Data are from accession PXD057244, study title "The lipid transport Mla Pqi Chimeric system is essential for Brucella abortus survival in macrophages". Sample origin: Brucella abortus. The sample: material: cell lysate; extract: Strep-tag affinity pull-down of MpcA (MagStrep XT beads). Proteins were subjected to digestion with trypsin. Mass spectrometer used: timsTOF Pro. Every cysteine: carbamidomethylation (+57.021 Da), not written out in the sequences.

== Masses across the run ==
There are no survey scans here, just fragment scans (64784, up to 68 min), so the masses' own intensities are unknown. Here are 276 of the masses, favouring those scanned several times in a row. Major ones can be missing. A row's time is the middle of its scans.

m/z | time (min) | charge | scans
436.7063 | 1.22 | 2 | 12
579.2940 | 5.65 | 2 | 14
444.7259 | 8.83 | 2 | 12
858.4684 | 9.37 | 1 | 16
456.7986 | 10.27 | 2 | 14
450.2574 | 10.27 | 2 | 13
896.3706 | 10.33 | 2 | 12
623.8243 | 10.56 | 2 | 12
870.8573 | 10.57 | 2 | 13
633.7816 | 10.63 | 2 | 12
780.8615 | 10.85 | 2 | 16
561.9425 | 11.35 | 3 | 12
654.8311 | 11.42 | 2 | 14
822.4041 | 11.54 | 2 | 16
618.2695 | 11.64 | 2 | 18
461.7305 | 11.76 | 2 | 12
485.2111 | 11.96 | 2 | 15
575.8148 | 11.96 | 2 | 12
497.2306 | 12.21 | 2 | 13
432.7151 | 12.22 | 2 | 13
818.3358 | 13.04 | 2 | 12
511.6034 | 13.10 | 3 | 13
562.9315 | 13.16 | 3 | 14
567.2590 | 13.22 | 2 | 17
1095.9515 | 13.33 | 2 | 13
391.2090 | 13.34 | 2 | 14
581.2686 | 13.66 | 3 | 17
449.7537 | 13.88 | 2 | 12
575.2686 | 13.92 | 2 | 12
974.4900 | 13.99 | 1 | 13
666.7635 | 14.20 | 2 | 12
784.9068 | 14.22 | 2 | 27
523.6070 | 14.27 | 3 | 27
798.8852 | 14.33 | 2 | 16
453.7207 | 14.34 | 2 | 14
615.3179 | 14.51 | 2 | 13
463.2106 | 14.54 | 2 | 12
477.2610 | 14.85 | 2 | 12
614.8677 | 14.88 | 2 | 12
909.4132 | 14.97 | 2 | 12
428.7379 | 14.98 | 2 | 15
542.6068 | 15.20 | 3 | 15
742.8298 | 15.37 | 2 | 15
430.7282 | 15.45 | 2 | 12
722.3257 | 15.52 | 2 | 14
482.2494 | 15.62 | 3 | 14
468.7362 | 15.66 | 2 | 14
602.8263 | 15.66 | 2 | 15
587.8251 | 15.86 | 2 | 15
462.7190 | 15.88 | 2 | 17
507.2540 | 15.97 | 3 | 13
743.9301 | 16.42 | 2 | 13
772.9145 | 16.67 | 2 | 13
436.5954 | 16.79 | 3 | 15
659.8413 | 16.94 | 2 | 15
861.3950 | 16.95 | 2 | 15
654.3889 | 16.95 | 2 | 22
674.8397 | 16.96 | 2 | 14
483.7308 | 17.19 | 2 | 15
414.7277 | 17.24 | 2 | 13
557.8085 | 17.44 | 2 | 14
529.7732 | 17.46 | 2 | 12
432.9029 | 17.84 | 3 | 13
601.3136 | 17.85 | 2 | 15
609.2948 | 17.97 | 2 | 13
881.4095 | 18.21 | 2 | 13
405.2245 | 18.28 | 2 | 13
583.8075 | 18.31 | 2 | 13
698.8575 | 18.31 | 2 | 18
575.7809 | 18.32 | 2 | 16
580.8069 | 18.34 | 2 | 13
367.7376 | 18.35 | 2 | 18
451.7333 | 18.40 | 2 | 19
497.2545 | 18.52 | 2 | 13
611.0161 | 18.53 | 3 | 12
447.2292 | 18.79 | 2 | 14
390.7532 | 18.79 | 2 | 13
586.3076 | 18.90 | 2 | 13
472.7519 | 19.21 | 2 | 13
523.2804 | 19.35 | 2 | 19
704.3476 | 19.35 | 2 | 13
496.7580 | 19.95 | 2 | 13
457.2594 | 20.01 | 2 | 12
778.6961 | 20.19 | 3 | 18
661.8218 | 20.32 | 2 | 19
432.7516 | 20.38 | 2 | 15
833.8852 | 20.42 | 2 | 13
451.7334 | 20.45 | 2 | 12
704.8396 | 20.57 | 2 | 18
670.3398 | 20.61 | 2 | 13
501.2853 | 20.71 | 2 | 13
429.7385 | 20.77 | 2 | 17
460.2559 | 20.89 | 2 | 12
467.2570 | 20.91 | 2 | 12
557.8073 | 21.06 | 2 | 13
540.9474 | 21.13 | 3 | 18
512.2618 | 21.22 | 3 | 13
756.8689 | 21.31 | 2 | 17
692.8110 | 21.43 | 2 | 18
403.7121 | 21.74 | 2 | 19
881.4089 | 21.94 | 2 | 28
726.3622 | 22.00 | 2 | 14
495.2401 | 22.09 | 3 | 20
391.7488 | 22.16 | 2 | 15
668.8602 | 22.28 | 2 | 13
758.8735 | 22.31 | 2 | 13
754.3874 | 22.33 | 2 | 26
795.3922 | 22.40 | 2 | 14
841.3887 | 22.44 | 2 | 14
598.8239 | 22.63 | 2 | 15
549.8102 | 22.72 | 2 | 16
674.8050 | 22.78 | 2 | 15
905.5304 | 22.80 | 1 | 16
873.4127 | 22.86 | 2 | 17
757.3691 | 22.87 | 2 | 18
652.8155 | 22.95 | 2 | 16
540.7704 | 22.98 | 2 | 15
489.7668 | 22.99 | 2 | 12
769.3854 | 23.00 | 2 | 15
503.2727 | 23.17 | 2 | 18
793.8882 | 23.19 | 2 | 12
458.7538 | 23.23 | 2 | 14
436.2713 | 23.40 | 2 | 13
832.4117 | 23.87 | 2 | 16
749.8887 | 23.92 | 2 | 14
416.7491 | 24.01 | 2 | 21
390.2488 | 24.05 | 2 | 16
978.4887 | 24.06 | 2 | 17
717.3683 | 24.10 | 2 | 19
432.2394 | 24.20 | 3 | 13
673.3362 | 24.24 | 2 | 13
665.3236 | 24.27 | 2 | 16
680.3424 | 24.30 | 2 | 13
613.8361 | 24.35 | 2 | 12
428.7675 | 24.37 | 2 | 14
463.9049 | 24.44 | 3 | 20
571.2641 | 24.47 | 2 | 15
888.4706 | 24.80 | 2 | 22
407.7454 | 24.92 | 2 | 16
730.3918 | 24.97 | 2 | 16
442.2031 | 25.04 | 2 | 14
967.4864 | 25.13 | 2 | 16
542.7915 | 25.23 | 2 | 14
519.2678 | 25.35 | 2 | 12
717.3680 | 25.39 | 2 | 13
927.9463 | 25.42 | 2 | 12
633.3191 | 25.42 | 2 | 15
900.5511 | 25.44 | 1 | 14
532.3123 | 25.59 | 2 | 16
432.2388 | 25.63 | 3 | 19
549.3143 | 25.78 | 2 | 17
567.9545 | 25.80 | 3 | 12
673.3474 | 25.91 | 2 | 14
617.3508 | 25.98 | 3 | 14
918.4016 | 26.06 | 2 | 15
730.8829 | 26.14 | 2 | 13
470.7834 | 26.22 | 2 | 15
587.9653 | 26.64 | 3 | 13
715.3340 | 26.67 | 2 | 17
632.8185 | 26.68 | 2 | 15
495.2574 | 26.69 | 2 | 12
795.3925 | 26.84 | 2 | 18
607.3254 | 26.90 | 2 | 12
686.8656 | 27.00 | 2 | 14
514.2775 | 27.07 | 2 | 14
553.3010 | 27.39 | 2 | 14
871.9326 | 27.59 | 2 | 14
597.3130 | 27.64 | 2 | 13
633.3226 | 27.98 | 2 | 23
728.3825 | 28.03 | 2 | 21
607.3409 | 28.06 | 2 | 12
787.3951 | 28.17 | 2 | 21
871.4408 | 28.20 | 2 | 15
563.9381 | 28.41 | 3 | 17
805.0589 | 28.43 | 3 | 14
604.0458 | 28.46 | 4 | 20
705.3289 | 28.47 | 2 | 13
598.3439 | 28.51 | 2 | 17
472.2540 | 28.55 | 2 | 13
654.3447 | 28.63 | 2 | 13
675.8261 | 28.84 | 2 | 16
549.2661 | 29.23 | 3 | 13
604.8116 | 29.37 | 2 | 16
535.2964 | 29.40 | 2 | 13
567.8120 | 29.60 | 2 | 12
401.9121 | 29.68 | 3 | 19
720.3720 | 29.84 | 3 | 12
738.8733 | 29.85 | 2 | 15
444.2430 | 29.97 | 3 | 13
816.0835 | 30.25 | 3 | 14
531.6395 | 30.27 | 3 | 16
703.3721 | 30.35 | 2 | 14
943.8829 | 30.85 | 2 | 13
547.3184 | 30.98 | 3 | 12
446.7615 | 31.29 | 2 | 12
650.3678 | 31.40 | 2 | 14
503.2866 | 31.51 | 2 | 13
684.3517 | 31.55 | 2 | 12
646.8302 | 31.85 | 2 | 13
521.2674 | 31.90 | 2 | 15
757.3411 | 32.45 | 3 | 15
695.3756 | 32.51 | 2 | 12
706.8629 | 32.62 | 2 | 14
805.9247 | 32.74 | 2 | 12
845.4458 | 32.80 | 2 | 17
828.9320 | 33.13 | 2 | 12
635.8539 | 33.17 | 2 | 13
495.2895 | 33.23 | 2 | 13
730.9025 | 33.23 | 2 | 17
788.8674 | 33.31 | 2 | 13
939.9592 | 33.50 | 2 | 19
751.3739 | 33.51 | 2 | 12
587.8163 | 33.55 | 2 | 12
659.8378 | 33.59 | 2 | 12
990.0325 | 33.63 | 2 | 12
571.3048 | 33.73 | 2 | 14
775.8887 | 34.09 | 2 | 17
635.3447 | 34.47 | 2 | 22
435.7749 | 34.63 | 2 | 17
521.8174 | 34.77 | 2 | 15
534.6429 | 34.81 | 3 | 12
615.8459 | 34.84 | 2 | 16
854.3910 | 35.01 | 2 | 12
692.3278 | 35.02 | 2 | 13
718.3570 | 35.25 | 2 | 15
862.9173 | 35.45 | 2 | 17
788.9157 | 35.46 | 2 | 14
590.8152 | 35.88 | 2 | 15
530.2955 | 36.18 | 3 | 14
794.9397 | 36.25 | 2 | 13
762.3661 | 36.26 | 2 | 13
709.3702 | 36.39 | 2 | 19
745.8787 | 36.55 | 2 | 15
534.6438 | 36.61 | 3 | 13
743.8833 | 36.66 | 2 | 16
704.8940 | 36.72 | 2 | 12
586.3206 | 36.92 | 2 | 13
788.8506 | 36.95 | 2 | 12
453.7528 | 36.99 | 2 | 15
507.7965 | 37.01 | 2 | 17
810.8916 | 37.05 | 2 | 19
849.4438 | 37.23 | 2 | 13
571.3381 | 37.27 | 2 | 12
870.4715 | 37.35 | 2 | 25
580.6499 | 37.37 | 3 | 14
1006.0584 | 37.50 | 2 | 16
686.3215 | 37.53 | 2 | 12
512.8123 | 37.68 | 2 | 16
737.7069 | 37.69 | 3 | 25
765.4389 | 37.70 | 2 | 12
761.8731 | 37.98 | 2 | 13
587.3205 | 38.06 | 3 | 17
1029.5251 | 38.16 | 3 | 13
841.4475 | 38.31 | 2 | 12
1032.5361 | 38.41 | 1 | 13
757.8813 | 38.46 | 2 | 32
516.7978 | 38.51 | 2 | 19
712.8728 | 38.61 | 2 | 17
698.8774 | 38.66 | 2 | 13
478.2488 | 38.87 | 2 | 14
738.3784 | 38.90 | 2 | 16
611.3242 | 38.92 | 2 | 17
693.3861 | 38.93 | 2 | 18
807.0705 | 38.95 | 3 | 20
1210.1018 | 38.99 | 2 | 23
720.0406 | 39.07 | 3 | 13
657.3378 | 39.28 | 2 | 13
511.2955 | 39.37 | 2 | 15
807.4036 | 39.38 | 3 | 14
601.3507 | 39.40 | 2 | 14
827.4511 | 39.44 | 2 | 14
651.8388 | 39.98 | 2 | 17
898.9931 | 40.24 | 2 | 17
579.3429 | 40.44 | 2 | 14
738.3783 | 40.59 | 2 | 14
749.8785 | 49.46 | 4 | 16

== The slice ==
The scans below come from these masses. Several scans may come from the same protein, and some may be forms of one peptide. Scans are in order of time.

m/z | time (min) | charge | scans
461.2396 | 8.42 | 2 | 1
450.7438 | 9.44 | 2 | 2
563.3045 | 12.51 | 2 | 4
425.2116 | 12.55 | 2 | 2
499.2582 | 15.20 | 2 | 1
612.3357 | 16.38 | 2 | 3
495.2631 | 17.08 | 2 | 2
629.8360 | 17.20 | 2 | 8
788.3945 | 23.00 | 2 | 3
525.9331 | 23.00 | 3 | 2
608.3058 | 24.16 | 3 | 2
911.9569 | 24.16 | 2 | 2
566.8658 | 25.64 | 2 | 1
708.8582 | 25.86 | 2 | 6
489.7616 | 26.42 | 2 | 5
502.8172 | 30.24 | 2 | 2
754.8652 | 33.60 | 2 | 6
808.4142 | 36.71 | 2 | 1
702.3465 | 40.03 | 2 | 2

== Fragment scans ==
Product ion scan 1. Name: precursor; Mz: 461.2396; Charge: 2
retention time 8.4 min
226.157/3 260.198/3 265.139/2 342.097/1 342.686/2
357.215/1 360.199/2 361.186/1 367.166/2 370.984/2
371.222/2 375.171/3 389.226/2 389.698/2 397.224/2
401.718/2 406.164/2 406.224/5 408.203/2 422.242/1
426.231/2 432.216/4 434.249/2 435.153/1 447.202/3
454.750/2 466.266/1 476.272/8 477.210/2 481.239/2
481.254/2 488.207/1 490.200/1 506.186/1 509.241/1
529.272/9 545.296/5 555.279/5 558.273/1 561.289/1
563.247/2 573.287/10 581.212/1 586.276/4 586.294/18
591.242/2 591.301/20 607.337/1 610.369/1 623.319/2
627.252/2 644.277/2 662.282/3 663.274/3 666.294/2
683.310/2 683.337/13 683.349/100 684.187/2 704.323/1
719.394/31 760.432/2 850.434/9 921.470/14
Marked peaks: 260.198: y2 +LK; 476.272: y4 +SE; 591.301: y5 +D; 719.394: y6 +K; 360.199: y6 2+; 850.434: y7 +M; 662.282: b6; 573.287: y5-H2O; 644.277: b6-H2O; 921.470: prec; 375.171: internal MKD
First choice: AMKDSELK, 99%

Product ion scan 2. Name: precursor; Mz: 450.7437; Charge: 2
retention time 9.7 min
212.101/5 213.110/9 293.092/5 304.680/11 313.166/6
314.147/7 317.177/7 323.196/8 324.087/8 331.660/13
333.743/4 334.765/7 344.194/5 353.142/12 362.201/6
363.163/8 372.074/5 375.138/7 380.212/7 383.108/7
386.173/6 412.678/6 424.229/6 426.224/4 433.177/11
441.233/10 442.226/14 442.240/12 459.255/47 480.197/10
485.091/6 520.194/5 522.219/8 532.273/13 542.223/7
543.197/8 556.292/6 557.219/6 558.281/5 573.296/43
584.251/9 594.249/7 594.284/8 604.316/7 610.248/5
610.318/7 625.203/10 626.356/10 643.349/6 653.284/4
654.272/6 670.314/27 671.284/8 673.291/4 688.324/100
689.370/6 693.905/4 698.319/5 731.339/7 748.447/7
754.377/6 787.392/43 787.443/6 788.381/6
Marked peaks: 362.201: y3 +NTK; 459.255: y4 +P; 573.296: y5 +N; 688.324: y6 +D; 787.392: y7 +V; 442.226: b4; 754.377: b7 +PNT; 344.194: y3-H2O; 670.314: y6-H2O; 212.101: internal NP
First choice: LVDNPNTK, 99%

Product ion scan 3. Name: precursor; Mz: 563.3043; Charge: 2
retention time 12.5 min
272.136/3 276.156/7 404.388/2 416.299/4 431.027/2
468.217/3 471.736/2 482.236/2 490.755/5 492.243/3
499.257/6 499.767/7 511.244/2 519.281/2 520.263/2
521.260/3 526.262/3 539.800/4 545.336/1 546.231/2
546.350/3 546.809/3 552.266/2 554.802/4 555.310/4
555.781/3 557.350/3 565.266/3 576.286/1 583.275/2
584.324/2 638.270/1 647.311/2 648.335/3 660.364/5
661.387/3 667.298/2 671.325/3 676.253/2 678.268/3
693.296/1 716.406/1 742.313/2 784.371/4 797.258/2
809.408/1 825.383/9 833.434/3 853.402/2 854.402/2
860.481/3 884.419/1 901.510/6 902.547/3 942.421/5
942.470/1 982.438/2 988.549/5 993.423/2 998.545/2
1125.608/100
Marked peaks: 416.299: y3 +IRK; 545.336: y4 +E; 660.364: y5 +D; 901.510: y8 +GAL; 988.549: y9 +S; 554.802: prec-NH3 2+; 1125.608: prec
First choice: HSGALDEIRK, 90%

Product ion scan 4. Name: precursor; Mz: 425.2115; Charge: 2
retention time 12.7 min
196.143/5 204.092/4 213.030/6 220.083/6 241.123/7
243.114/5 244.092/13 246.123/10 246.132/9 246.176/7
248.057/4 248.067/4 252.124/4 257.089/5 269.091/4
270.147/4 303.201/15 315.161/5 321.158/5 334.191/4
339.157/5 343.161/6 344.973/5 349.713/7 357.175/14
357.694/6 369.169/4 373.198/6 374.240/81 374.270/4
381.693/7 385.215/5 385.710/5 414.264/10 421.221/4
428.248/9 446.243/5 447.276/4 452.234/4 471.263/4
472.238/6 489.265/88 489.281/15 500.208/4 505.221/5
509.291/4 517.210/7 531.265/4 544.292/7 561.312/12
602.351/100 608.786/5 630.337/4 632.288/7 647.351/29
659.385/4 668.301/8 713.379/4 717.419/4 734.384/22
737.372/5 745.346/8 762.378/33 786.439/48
Marked peaks: 303.201: y3 +GVK; 374.240: y4 +A; 489.265: y5 +D; 602.351: y6 +I; 762.378: y7 +C; 381.693: y7 2+; 248.067: b2 +SC; 471.263: y5-H2O; 472.238: y5-NH3; 745.346: y7-NH3; 244.092: internal DAG; 343.161: internal DAGV; 357.175: internal IDAG
First choice: SCIDAGVK, 99%

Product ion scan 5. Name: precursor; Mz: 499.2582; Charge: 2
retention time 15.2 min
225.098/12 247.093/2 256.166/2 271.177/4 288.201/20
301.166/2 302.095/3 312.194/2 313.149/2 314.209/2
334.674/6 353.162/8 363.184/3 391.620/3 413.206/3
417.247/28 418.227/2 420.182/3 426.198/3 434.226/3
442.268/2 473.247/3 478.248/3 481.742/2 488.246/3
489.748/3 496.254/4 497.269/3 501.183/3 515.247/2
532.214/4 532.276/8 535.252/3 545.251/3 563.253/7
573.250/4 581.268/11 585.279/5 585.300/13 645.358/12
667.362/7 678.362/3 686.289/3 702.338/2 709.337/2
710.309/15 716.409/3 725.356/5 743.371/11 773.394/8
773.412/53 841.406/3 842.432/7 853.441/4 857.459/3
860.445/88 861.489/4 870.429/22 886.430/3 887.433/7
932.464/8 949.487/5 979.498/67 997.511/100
Against scan 3, this peptide measures about 128.09 Da lighter. Shifted by that mass: that scan's y3 to 288.201 (y2 here), y4 to 417.247 (y3 here), y5 to 532.276 (y4 here), y8 to 773.412 (y7 here), y9 to 860.445 (y8 here).
Marked peaks: 288.201: y2 +IR; 417.247: y3 +E; 532.276: y4 +D; 645.358: y5 +L; 773.412: y7 +GA; 860.445: y8 +S; 225.098: b2 +HS; 353.162: b4 +GA; 581.268: b6 +LD; 710.309: b7 +E; 271.177: y2-NH3; 515.247: y4-NH3; 842.432: y8-H2O; 563.253: b6-H2O; 997.511: prec
First choice: HSGALDEIR, 99%
Likely interfering peptide: AAIGTPTPDR [z=2] - 256.166: b3; 488.246: y4; 585.300: y5; 743.371: y7

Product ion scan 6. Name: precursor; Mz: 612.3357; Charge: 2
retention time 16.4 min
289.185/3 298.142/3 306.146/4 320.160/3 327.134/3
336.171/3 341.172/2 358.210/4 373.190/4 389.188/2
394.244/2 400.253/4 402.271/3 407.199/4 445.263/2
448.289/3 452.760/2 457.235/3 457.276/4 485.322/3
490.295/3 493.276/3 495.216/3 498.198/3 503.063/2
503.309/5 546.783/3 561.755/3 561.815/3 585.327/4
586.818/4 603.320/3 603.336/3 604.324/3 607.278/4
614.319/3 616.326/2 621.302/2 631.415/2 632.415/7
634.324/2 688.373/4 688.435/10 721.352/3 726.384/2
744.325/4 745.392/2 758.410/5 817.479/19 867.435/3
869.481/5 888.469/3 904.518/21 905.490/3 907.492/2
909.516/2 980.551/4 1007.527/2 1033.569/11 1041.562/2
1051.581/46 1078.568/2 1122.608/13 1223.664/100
Marked peaks: 289.185: y3 +AAK; 402.271: y4 +L; 503.309: y5 +T; 631.415: y6 +K; 688.435: y7 +G; 817.479: y8 +E; 904.518: y9 +S; 452.760: y9 2+; 1051.581: y10 +F; 1122.608: y11 +A; 561.815: y11 2+; 320.160: b3 +TAF; 407.199: b4 +S; 721.352: b7 +EGK; 1033.569: y10-H2O; 389.188: b4-H2O; 603.336: prec-H2O 2+; 1223.664: prec; 306.146: internal AFS; 400.253: internal GKTL
First choice: TAFSEGKTLAAK, 99%

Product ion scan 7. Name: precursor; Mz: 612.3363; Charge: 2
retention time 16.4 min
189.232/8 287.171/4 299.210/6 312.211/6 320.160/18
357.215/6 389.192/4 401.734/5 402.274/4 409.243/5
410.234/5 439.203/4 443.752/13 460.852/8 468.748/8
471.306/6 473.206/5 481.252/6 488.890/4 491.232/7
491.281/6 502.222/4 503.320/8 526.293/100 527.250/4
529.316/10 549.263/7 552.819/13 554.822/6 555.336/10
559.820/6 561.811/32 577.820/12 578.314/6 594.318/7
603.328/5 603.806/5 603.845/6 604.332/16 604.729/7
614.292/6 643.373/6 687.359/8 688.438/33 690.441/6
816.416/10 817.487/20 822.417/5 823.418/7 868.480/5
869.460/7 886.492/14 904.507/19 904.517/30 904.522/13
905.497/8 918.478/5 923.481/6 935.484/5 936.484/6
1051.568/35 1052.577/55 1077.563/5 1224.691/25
Same precursor as scan 6 and at about the same time. The peaks in common include scan 6's b3, y4, y5, y7, y8, y9, y10 and y11 2+.
Marked peaks: 402.274: y4; 503.320: y5 +T; 688.438: y7 +GK; 817.487: y8 +E; 409.243: y8 2+; 904.507: y9 +S; 1051.568: y10 +F; 526.293: y10 2+; 561.811: y11 2+ +A; 320.160: b3 +TAF; 935.484: b9; 1077.563: b11 +AA; 886.492: y9-H2O; 443.752: y9-H2O 2+; 603.328: prec-H2O 2+; 287.171: internal GKT; 357.215: internal TLAA
First choice: TAFSEGKTLAAK, 99%

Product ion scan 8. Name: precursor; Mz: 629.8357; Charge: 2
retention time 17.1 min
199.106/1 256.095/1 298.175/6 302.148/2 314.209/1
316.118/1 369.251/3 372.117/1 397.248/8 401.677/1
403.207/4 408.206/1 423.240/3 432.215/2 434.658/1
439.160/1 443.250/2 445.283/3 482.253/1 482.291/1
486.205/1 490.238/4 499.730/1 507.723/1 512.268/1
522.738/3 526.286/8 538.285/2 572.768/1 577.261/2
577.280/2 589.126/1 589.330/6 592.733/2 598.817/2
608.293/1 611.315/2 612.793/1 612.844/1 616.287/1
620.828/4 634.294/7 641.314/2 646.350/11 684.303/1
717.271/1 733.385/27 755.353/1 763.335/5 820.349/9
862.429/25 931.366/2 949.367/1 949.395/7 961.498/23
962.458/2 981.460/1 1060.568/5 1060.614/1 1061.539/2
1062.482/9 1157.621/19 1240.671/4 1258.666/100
Marked peaks: 445.283: y5; 589.330: y7 +GS; 646.350: y8 +G; 733.385: y9 +S; 862.429: y10 +E; 961.498: y11 +V; 1060.568: y12 +V; 1157.621: y13 +P; 199.106: b2 +TP; 298.175: b3 +V; 397.248: b4 +V; 526.286: b5 +E; 981.460: b12-H2O; 369.251: a4; 620.828: prec-H2O 2+; 1258.666: prec
First choice: TPVVESGGSGAGIK, 99%

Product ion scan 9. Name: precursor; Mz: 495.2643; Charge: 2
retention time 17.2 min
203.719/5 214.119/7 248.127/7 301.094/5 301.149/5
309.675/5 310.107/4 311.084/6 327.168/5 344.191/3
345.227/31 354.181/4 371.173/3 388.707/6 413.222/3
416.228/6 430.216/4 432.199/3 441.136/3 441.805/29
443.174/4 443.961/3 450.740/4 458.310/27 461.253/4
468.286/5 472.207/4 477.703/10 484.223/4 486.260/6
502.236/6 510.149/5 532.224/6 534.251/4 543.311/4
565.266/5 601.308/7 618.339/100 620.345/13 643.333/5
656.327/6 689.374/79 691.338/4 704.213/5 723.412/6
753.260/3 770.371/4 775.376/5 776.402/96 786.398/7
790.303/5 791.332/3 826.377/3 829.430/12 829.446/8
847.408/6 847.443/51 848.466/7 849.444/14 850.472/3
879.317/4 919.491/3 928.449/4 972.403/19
Marked peaks: 345.227: y3 +AVR; 458.310: y4 +I; 618.339: y5 +C; 309.675: y5 2+; 689.374: y6 +A; 776.402: y7 +S; 388.707: y7 2+; 847.443: y8 +A; 214.119: b3 +AAA; 301.149: b4 +S; 532.224: b6 +AC; 601.308: y5-NH3; 829.430: y8-H2O; 450.740: y9-H2O 2+; 354.181: b5-H2O; 486.260: prec-H2O 2+
First choice: AAASACIAVR, 99%

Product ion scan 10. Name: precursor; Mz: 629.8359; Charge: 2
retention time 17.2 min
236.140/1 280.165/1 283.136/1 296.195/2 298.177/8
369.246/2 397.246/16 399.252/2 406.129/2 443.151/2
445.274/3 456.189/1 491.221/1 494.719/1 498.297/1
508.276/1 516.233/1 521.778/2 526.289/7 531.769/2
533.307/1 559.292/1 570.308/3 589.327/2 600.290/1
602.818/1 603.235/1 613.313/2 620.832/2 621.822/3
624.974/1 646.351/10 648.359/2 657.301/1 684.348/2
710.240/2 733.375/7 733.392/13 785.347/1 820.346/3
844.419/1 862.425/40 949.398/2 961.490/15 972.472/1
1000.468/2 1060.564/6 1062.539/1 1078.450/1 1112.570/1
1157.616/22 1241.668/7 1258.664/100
Same precursor as scan 8 and at about the same time. Recurring here: that scan's y5, y7, y8, y9, y10, y11, y12 and y13.
Marked peaks: 445.274: y5; 589.327: y7 +GS; 646.351: y8 +G; 733.392: y9 +S; 862.425: y10 +E; 961.490: y11 +V; 1060.564: y12 +V; 1157.616: y13 +P; 298.177: b3 +TPV; 397.246: b4 +V; 526.289: b5 +E; 613.313: b6 +S; 1112.570: b13; 844.419: y10-H2O; 521.778: y12-H2O 2+; 570.308: y13-H2O 2+; 280.165: b3-H2O; 508.276: b5-H2O; 620.832: prec-H2O 2+; 1258.664: prec; 296.195: internal PVV
First choice: TPVVESGGSGAGIK, 99%

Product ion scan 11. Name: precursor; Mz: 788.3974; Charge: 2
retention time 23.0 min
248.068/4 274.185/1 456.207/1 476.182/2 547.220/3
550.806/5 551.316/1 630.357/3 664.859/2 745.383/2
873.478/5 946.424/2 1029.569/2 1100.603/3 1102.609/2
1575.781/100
Relative to scan 4, this peptide measures about 726.37 Da heavier. Recurring here: that scan's b2. Moved by the same mass: scan 4's y3 to 1029.569 (y9 here), y4 to 1100.603 (y10 here).
Marked peaks: 274.185: y2 +VR; 630.357: y5 +VQE; 745.383: y6 +D; 873.478: y7 +K; 1029.569: y9 +GV; 1100.603: y10 +A; 550.806: y10 2+; 664.859: y12 2+ +ID; 248.068: b2 +SC; 476.182: b4 +ID; 547.220: b5 +A; 946.424: b9; 1575.781: prec
First choice: SCIDAGVKDVQEVR, 99%

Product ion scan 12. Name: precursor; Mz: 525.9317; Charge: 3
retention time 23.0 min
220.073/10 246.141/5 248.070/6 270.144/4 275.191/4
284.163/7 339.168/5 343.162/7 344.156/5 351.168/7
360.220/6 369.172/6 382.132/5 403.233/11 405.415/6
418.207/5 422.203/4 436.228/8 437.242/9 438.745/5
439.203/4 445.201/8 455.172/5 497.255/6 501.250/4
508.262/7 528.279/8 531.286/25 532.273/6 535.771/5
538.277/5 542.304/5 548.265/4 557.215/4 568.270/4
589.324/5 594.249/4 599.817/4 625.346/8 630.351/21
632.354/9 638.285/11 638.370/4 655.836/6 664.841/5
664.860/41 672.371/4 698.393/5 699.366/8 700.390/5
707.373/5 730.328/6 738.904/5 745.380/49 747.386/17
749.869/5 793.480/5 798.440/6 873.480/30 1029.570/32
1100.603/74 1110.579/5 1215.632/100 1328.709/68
The same neutral mass as scan 11, at another charge and at about the same time. Shared peaks include scan 11's b2, y5, y6, y7, y9, y10 and y12 2+.
Marked peaks: 403.233: y3 +EVR; 531.286: y4 +Q; 630.351: y5 +V; 745.380: y6 +D; 873.480: y7 +K; 437.242: y7 2+; 1029.570: y9 +GV; 1100.603: y10 +A; 1215.632: y11 +D; 1328.709: y12 +I; 664.860: y12 2+; 248.070: b2 +SC; 220.073: a2; 343.162: internal DVQ
First choice: SCIDAGVKDVQEVR, 99%

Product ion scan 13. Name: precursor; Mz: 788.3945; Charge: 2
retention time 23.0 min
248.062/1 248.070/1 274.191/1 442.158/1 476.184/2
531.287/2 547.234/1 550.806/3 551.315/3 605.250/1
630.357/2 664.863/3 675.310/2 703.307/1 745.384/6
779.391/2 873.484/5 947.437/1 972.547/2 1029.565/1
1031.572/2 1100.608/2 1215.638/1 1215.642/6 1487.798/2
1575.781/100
The same neutral mass as scan 12, at another charge and at about the same time. Shared peaks include that scan's y4, y5, y6, y7, y9, y10, y11 and y12 2+.
Marked peaks: 274.191: y2 +VR; 531.287: y4 +QE; 630.357: y5 +V; 745.384: y6 +D; 873.484: y7 +K; 972.547: y8 +V; 1029.565: y9 +G; 1100.608: y10 +A; 550.806: y10 2+; 1215.638: y11 +D; 664.863: y12 2+ +I; 248.070: b2 +SC; 476.184: b4 +ID; 703.307: b7 +AGV; 675.310: a7; 779.391: prec-H2O 2+; 1575.781: prec
First choice: SCIDAGVKDVQEVR, 99%

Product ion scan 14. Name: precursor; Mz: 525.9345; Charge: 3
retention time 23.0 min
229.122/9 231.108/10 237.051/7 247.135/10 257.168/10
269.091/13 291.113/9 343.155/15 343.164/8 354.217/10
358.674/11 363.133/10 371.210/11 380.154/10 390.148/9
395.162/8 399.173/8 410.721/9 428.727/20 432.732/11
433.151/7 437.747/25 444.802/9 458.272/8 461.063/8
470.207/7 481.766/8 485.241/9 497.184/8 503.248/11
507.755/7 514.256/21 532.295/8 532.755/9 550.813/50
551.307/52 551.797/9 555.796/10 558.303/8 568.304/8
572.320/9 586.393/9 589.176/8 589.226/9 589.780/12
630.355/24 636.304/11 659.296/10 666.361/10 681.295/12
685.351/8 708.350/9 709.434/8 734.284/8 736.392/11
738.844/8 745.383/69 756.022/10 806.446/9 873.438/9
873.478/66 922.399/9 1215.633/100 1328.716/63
The same neutral mass as scan 11, at another charge and at about the same time. The peaks in common include that scan's y5, y6 and y7.
Marked peaks: 630.355: y5; 745.383: y6 +D; 873.478: y7 +K; 1215.633: y11; 1328.716: y12 +I; 428.727: y7-NH3 2+; 343.164: internal DVQ
First choice: SCIDAGVKDVQEVR, 90%

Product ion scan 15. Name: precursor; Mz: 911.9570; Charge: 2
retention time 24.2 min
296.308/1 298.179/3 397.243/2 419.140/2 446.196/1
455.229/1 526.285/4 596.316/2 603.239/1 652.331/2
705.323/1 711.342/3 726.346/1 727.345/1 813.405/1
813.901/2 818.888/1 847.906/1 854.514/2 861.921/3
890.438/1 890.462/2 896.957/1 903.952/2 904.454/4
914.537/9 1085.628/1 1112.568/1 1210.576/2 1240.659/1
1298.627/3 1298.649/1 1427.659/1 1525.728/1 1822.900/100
Against scan 10, the neutral mass is about 564.24 Da heavier. Recurring here: scan 10's b3, b4, b5 and b13. Moved by the same mass: scan 10's y8 to 1210.576 (y12 here), y11 to 1525.728 (y15 here).
Marked peaks: 711.342: y5; 1210.576: y12; 1525.728: y15 +VES; 298.179: b3 +TPV; 397.243: b4 +V; 526.285: b5 +E; 1112.568: b13; 1240.659: b14 +K; 705.323: y14-NH3 2+; 652.331: b7-H2O; 1822.900: prec
First choice: TPVVESGGSGAGIKEFCK, 90%

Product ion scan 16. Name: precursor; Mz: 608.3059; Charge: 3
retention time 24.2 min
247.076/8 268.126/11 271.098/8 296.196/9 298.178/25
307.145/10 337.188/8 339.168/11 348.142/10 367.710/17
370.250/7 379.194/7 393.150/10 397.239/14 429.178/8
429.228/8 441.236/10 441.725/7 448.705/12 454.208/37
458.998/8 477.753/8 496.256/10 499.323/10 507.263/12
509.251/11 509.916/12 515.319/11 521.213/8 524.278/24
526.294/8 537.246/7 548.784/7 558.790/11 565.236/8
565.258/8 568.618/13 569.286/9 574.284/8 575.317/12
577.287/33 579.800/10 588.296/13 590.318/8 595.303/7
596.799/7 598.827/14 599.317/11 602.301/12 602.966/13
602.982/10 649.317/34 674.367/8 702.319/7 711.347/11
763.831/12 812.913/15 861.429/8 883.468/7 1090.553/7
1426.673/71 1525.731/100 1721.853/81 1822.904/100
The same neutral mass as scan 15, at another charge and at about the same time. The peaks in common include scan 15's b3, b4, b5, y5 and y15.
Marked peaks: 307.145: y2 +CK; 454.208: y3 +F; 711.347: y5 +KE; 441.236: y7 2+ +GI; 548.784: y10 2+ +SGA; 577.287: y11 2+ +G; 649.317: y13 2+ +SG; 1426.673: y14 +E; 1525.731: y15 +V; 509.251: y15 3+; 812.913: y16 2+ +V; 1721.853: y17 +P; 861.429: y17 2+; 298.178: b3 +TPV; 397.239: b4 +V; 526.294: b5 +E; 565.236: y4-H2O; 496.256: y9-H2O 2+; 596.799: y12-H2O 2+; 595.303: b6-H2O; 602.301: prec-H2O 3+; 1822.904: prec; 296.196: internal PVV; 370.250: internal AGIK
First choice: TPVVESGGSGAGIKEFCK, 99%

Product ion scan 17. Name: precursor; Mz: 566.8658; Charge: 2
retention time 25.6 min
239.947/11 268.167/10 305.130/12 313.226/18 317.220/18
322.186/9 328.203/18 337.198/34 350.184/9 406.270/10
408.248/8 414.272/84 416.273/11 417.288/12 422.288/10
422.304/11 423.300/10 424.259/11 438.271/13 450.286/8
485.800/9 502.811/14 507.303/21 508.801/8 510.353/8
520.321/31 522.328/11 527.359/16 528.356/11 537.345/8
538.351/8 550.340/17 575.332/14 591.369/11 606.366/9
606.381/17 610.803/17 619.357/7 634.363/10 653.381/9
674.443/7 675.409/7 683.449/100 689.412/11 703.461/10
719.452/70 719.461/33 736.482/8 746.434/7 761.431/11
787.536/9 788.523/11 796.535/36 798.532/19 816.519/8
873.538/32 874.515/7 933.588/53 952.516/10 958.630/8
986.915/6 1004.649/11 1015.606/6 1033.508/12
Marked peaks: 317.220: y3 +GLK; 414.272: y4 +P; 527.359: y5 +I; 683.449: y7 +GV; 796.535: y8 +L; 933.588: y9 +H; 502.811: y10 2+ +A; 337.198: b3 +KAH; 450.286: b4 +L; 507.303: b5 +G; 606.366: b6 +V; 719.452: b7 +I; 816.519: b8 +P; 873.538: b9 +G; 422.288: a4; 268.167: internal IPG; 322.186: internal AHL
First choice: KAHLGVIPGLK, 99%

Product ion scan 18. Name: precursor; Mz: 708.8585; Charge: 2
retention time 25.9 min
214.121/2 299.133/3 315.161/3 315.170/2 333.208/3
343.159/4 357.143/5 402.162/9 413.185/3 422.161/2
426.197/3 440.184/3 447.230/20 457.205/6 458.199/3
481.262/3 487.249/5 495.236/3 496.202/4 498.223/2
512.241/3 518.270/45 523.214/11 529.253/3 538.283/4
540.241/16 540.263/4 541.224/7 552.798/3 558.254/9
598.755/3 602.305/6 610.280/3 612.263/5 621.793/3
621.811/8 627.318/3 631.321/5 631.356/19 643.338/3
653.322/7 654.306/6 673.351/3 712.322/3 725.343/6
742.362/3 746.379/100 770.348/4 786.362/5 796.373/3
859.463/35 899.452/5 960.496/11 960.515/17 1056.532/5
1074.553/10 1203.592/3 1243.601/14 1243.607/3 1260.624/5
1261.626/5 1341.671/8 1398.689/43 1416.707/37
Marked peaks: 447.230: y4; 518.270: y5 +A; 631.356: y6 +I; 746.379: y7 +D; 859.463: y8 +I; 960.515: y9 +T; 1074.553: y10 +N; 1203.592: y11 +E; 602.305: y11 2+; 1260.624: y12 +G; 214.121: b3 +GVG; 343.159: b4 +E; 457.205: b5 +N; 558.254: b6 +T; 786.362: b8 +ID; 899.452: b9 +I; 1056.532: y10-H2O; 1243.601: y12-NH3; 621.811: y12-H2O 2+; 1341.671: y13-H2O; 440.184: b5-NH3; 540.241: b6-H2O; 541.224: b6-NH3; 653.322: b7-H2O; 654.306: b7-NH3; 315.170: a4; 1416.707: prec; 402.162: internal GENT; 1261.626: y12 M+1
First choice: GVGENTIDIANASR, 99%

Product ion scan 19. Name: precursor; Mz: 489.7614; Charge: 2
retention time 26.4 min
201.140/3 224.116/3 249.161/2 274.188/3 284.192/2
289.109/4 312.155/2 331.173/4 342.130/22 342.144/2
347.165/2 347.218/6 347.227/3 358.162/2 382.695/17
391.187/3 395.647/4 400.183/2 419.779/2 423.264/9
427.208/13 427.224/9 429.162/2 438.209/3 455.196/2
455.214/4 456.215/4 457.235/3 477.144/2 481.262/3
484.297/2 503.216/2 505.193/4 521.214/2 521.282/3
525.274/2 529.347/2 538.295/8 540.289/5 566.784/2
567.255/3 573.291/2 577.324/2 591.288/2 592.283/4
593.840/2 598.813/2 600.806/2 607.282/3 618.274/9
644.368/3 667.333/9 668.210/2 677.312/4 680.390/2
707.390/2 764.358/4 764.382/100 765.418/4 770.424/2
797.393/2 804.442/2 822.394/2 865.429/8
Marked peaks: 423.264: y3 +IYK; 538.295: y4 +D; 667.333: y5 +E; 764.382: y6 +P; 382.695: y6 2+; 865.429: y7 +T; 284.192: a3; 342.130: internal PED; 358.162: internal EDI; 455.214: internal PEDI; 618.274: internal PEDIY
First choice: LTPEDIYK, 99%

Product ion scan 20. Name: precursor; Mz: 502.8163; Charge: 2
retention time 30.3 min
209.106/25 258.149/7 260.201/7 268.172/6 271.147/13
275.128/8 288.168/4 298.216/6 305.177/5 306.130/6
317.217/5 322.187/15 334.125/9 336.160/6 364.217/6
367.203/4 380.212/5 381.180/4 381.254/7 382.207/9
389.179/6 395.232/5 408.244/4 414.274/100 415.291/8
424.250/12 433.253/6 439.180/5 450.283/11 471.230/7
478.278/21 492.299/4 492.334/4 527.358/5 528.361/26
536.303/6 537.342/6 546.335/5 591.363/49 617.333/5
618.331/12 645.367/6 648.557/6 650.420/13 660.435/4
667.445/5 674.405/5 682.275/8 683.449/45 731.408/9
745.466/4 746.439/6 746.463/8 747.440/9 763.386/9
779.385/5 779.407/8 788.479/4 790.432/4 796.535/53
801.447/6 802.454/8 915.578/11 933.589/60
Against scan 17, the neutral mass is about 128.10 Da lighter. The peaks in common include that scan's y3, y4, y5, y7, y8 and y9. Shifted by that mass: scan 17's b3 to 209.106 (b2 here), b4 to 322.187 (b3 here), b6 to 478.278 (b5 here), b7 to 591.363 (b6 here).
Marked peaks: 260.201: y2 +LK; 317.217: y3 +G; 414.274: y4 +P; 527.358: y5 +I; 683.449: y7 +GV; 796.535: y8 +L; 933.589: y9 +H; 209.106: b2 +AH; 322.187: b3 +L; 478.278: b5 +GV; 591.363: b6 +I; 364.217: b8-H2O 2+; 450.283: a5; 381.254: internal IPGL
First choice: AHLGVIPGLK, 99%

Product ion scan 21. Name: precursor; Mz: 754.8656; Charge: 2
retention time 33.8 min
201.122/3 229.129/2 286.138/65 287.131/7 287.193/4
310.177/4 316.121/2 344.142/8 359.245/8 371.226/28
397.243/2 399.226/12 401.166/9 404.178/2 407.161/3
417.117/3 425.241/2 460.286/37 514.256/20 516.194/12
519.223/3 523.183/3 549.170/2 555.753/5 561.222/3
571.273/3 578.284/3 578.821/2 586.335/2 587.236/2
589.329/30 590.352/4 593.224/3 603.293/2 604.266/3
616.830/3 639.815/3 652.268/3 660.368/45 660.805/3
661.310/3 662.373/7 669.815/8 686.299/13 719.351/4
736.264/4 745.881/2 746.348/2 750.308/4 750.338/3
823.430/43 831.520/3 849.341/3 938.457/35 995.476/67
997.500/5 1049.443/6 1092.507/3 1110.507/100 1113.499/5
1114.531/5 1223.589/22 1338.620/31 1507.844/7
Marked peaks: 359.245: y3 +LAR; 460.286: y4 +T; 589.329: y5 +E; 660.368: y6 +A; 823.430: y7 +Y; 938.457: y8 +D; 995.476: y9 +G; 1110.507: y10 +D; 555.753: y10 2+; 1223.589: y11 +I; 1338.620: y12 +D; 669.815: y12 2+; 719.351: y13 2+ +V; 286.138: b3 +AVD; 399.226: b4 +I; 514.256: b5 +D; 571.273: b6 +G; 686.299: b7 +D; 1049.443: b10 +YAE; 229.129: y2-NH3; 1092.507: y10-H2O; 603.293: y11-H2O 2+; 660.805: y12-H2O 2+; 661.310: y12-NH3 2+; 371.226: a4; 746.348: prec-NH3 2+; 344.142: internal DID; 401.166: internal DIDG
First choice: AVDIDGDYAETLAR, 99%

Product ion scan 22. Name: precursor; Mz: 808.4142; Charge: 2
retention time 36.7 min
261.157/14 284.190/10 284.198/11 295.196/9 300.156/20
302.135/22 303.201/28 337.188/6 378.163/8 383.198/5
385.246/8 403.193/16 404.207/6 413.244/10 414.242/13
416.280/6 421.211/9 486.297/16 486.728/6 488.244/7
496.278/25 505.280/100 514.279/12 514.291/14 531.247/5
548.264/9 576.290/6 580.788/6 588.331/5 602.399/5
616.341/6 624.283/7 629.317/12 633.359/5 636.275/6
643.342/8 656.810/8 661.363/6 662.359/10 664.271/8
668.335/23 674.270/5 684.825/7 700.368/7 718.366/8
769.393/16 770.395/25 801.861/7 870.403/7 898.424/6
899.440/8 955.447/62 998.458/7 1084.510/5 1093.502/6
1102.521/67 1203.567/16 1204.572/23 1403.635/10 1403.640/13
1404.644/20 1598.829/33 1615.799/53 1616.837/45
Marked peaks: 505.280: y4; 668.335: y5 +Y; 769.393: y6 +T; 898.424: y7 +E; 955.447: y8 +G; 1102.521: y9 +F; 1203.567: y10 +T; 1403.640: y12 +AE; 284.198: b3 +IVA; 413.244: b4 +E; 514.291: b5 +T; 661.363: b6 +F; 718.366: b7 +G; 488.244: y4-NH3; 1084.510: y9-H2O; 496.278: b5-H2O; 643.342: b6-H2O; 700.368: b7-H2O; 1093.502: b10-H2O; 385.246: a4; 633.359: a6; 1615.799: prec; 300.156: internal VAE; 302.135: internal AET; 378.163: internal ETF; 1204.572: y10 M+1; 1404.644: y12 M+1
First choice: IVAETFGETYPNFK, 90%

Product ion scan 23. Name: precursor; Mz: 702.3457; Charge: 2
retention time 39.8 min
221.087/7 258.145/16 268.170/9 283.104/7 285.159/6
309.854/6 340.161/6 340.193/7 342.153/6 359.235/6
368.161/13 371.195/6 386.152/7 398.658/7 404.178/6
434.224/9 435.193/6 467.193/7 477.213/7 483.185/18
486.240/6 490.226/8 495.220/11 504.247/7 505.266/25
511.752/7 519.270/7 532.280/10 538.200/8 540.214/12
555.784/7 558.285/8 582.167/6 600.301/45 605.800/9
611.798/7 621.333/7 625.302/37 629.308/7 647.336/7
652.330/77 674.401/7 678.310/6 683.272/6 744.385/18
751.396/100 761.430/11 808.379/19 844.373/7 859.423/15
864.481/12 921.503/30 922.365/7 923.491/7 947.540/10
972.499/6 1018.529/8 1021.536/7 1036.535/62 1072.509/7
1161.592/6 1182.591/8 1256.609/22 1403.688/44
Marked peaks: 434.224: y4; 505.266: y5 +A; 652.330: y6 +F; 751.396: y7 +V; 864.481: y8 +I; 921.503: y9 +G; 1036.535: y10 +D; 600.301: y11 2+ +Y; 1256.609: y12 +G; 368.161: b3 +FGY; 483.185: b4 +D; 540.214: b5 +G; 1018.529: y10-H2O; 340.161: a3; 1403.688: prec
First choice: FGYDGIVFATDAK, 99%

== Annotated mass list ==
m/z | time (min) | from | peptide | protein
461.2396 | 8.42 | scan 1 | AMKDSELK | Phosphate ABC transporter, phosphate-binding protein (Q57AC5)
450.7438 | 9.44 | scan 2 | LVDNPNTK | Phosphate ABC transporter, phosphate-binding protein (Q57AC5)
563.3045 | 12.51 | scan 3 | HSGALDEIRK | Phosphate ABC transporter, phosphate-binding protein (Q57AC5)
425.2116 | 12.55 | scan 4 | SCIDAGVK | Phosphate ABC transporter, phosphate-binding protein (Q57AC5)
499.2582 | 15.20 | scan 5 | HSGALDEIR | Phosphate ABC transporter, phosphate-binding protein (Q57AC5)
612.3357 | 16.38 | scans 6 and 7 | TAFSEGKTLAAK | Phosphate ABC transporter, phosphate-binding protein (Q57AC5)
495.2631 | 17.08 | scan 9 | AAASACIAVR | Phosphate ABC transporter, phosphate-binding protein (Q57AC5)
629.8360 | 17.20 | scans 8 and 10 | TPVVESGGSGAGIK | Phosphate ABC transporter, phosphate-binding protein (Q57AC5)
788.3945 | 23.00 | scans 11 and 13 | SCIDAGVKDVQEVR | Phosphate ABC transporter, phosphate-binding protein (Q57AC5)
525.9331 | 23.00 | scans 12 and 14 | SCIDAGVKDVQEVR | Phosphate ABC transporter, phosphate-binding protein (Q57AC5)
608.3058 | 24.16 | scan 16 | TPVVESGGSGAGIKEFCK | Phosphate ABC transporter, phosphate-binding protein (Q57AC5)
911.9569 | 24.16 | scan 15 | TPVVESGGSGAGIKEFCK | Phosphate ABC transporter, phosphate-binding protein (Q57AC5)
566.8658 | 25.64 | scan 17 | KAHLGVIPGLK | Phosphate ABC transporter, phosphate-binding protein (Q57AC5)
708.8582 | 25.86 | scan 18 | GVGENTIDIANASR | Phosphate ABC transporter, phosphate-binding protein (Q57AC5)
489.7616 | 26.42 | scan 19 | LTPEDIYK | Phosphate ABC transporter, phosphate-binding protein (Q57AC5)
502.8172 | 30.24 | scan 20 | AHLGVIPGLK | Phosphate ABC transporter, phosphate-binding protein (Q57AC5)
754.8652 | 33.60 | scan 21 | AVDIDGDYAETLAR | Phosphate ABC transporter, phosphate-binding protein (Q57AC5)
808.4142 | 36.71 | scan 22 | IVAETFGETYPNFK | Phosphate ABC transporter, phosphate-binding protein (Q57AC5)
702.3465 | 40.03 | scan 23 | FGYDGIVFATDAK | Phosphate ABC transporter, phosphate-binding protein (Q57AC5)

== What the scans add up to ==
- Scans 1, 2, 3, 4, 5, 6, 7, 8, 9, 10, 11, 12, 13, 14, 15, 16, 17, 18, 19, 20, 21, 22 and 23: 17 peptides of Phosphate ABC transporter, phosphate-binding protein (BruAb1_2113, Q57AC5). These scans cover residues 42-122, 128-135, 147-154, 193-202, 209-218, 223-236, 291-301 and 337-348 of its 348 residues.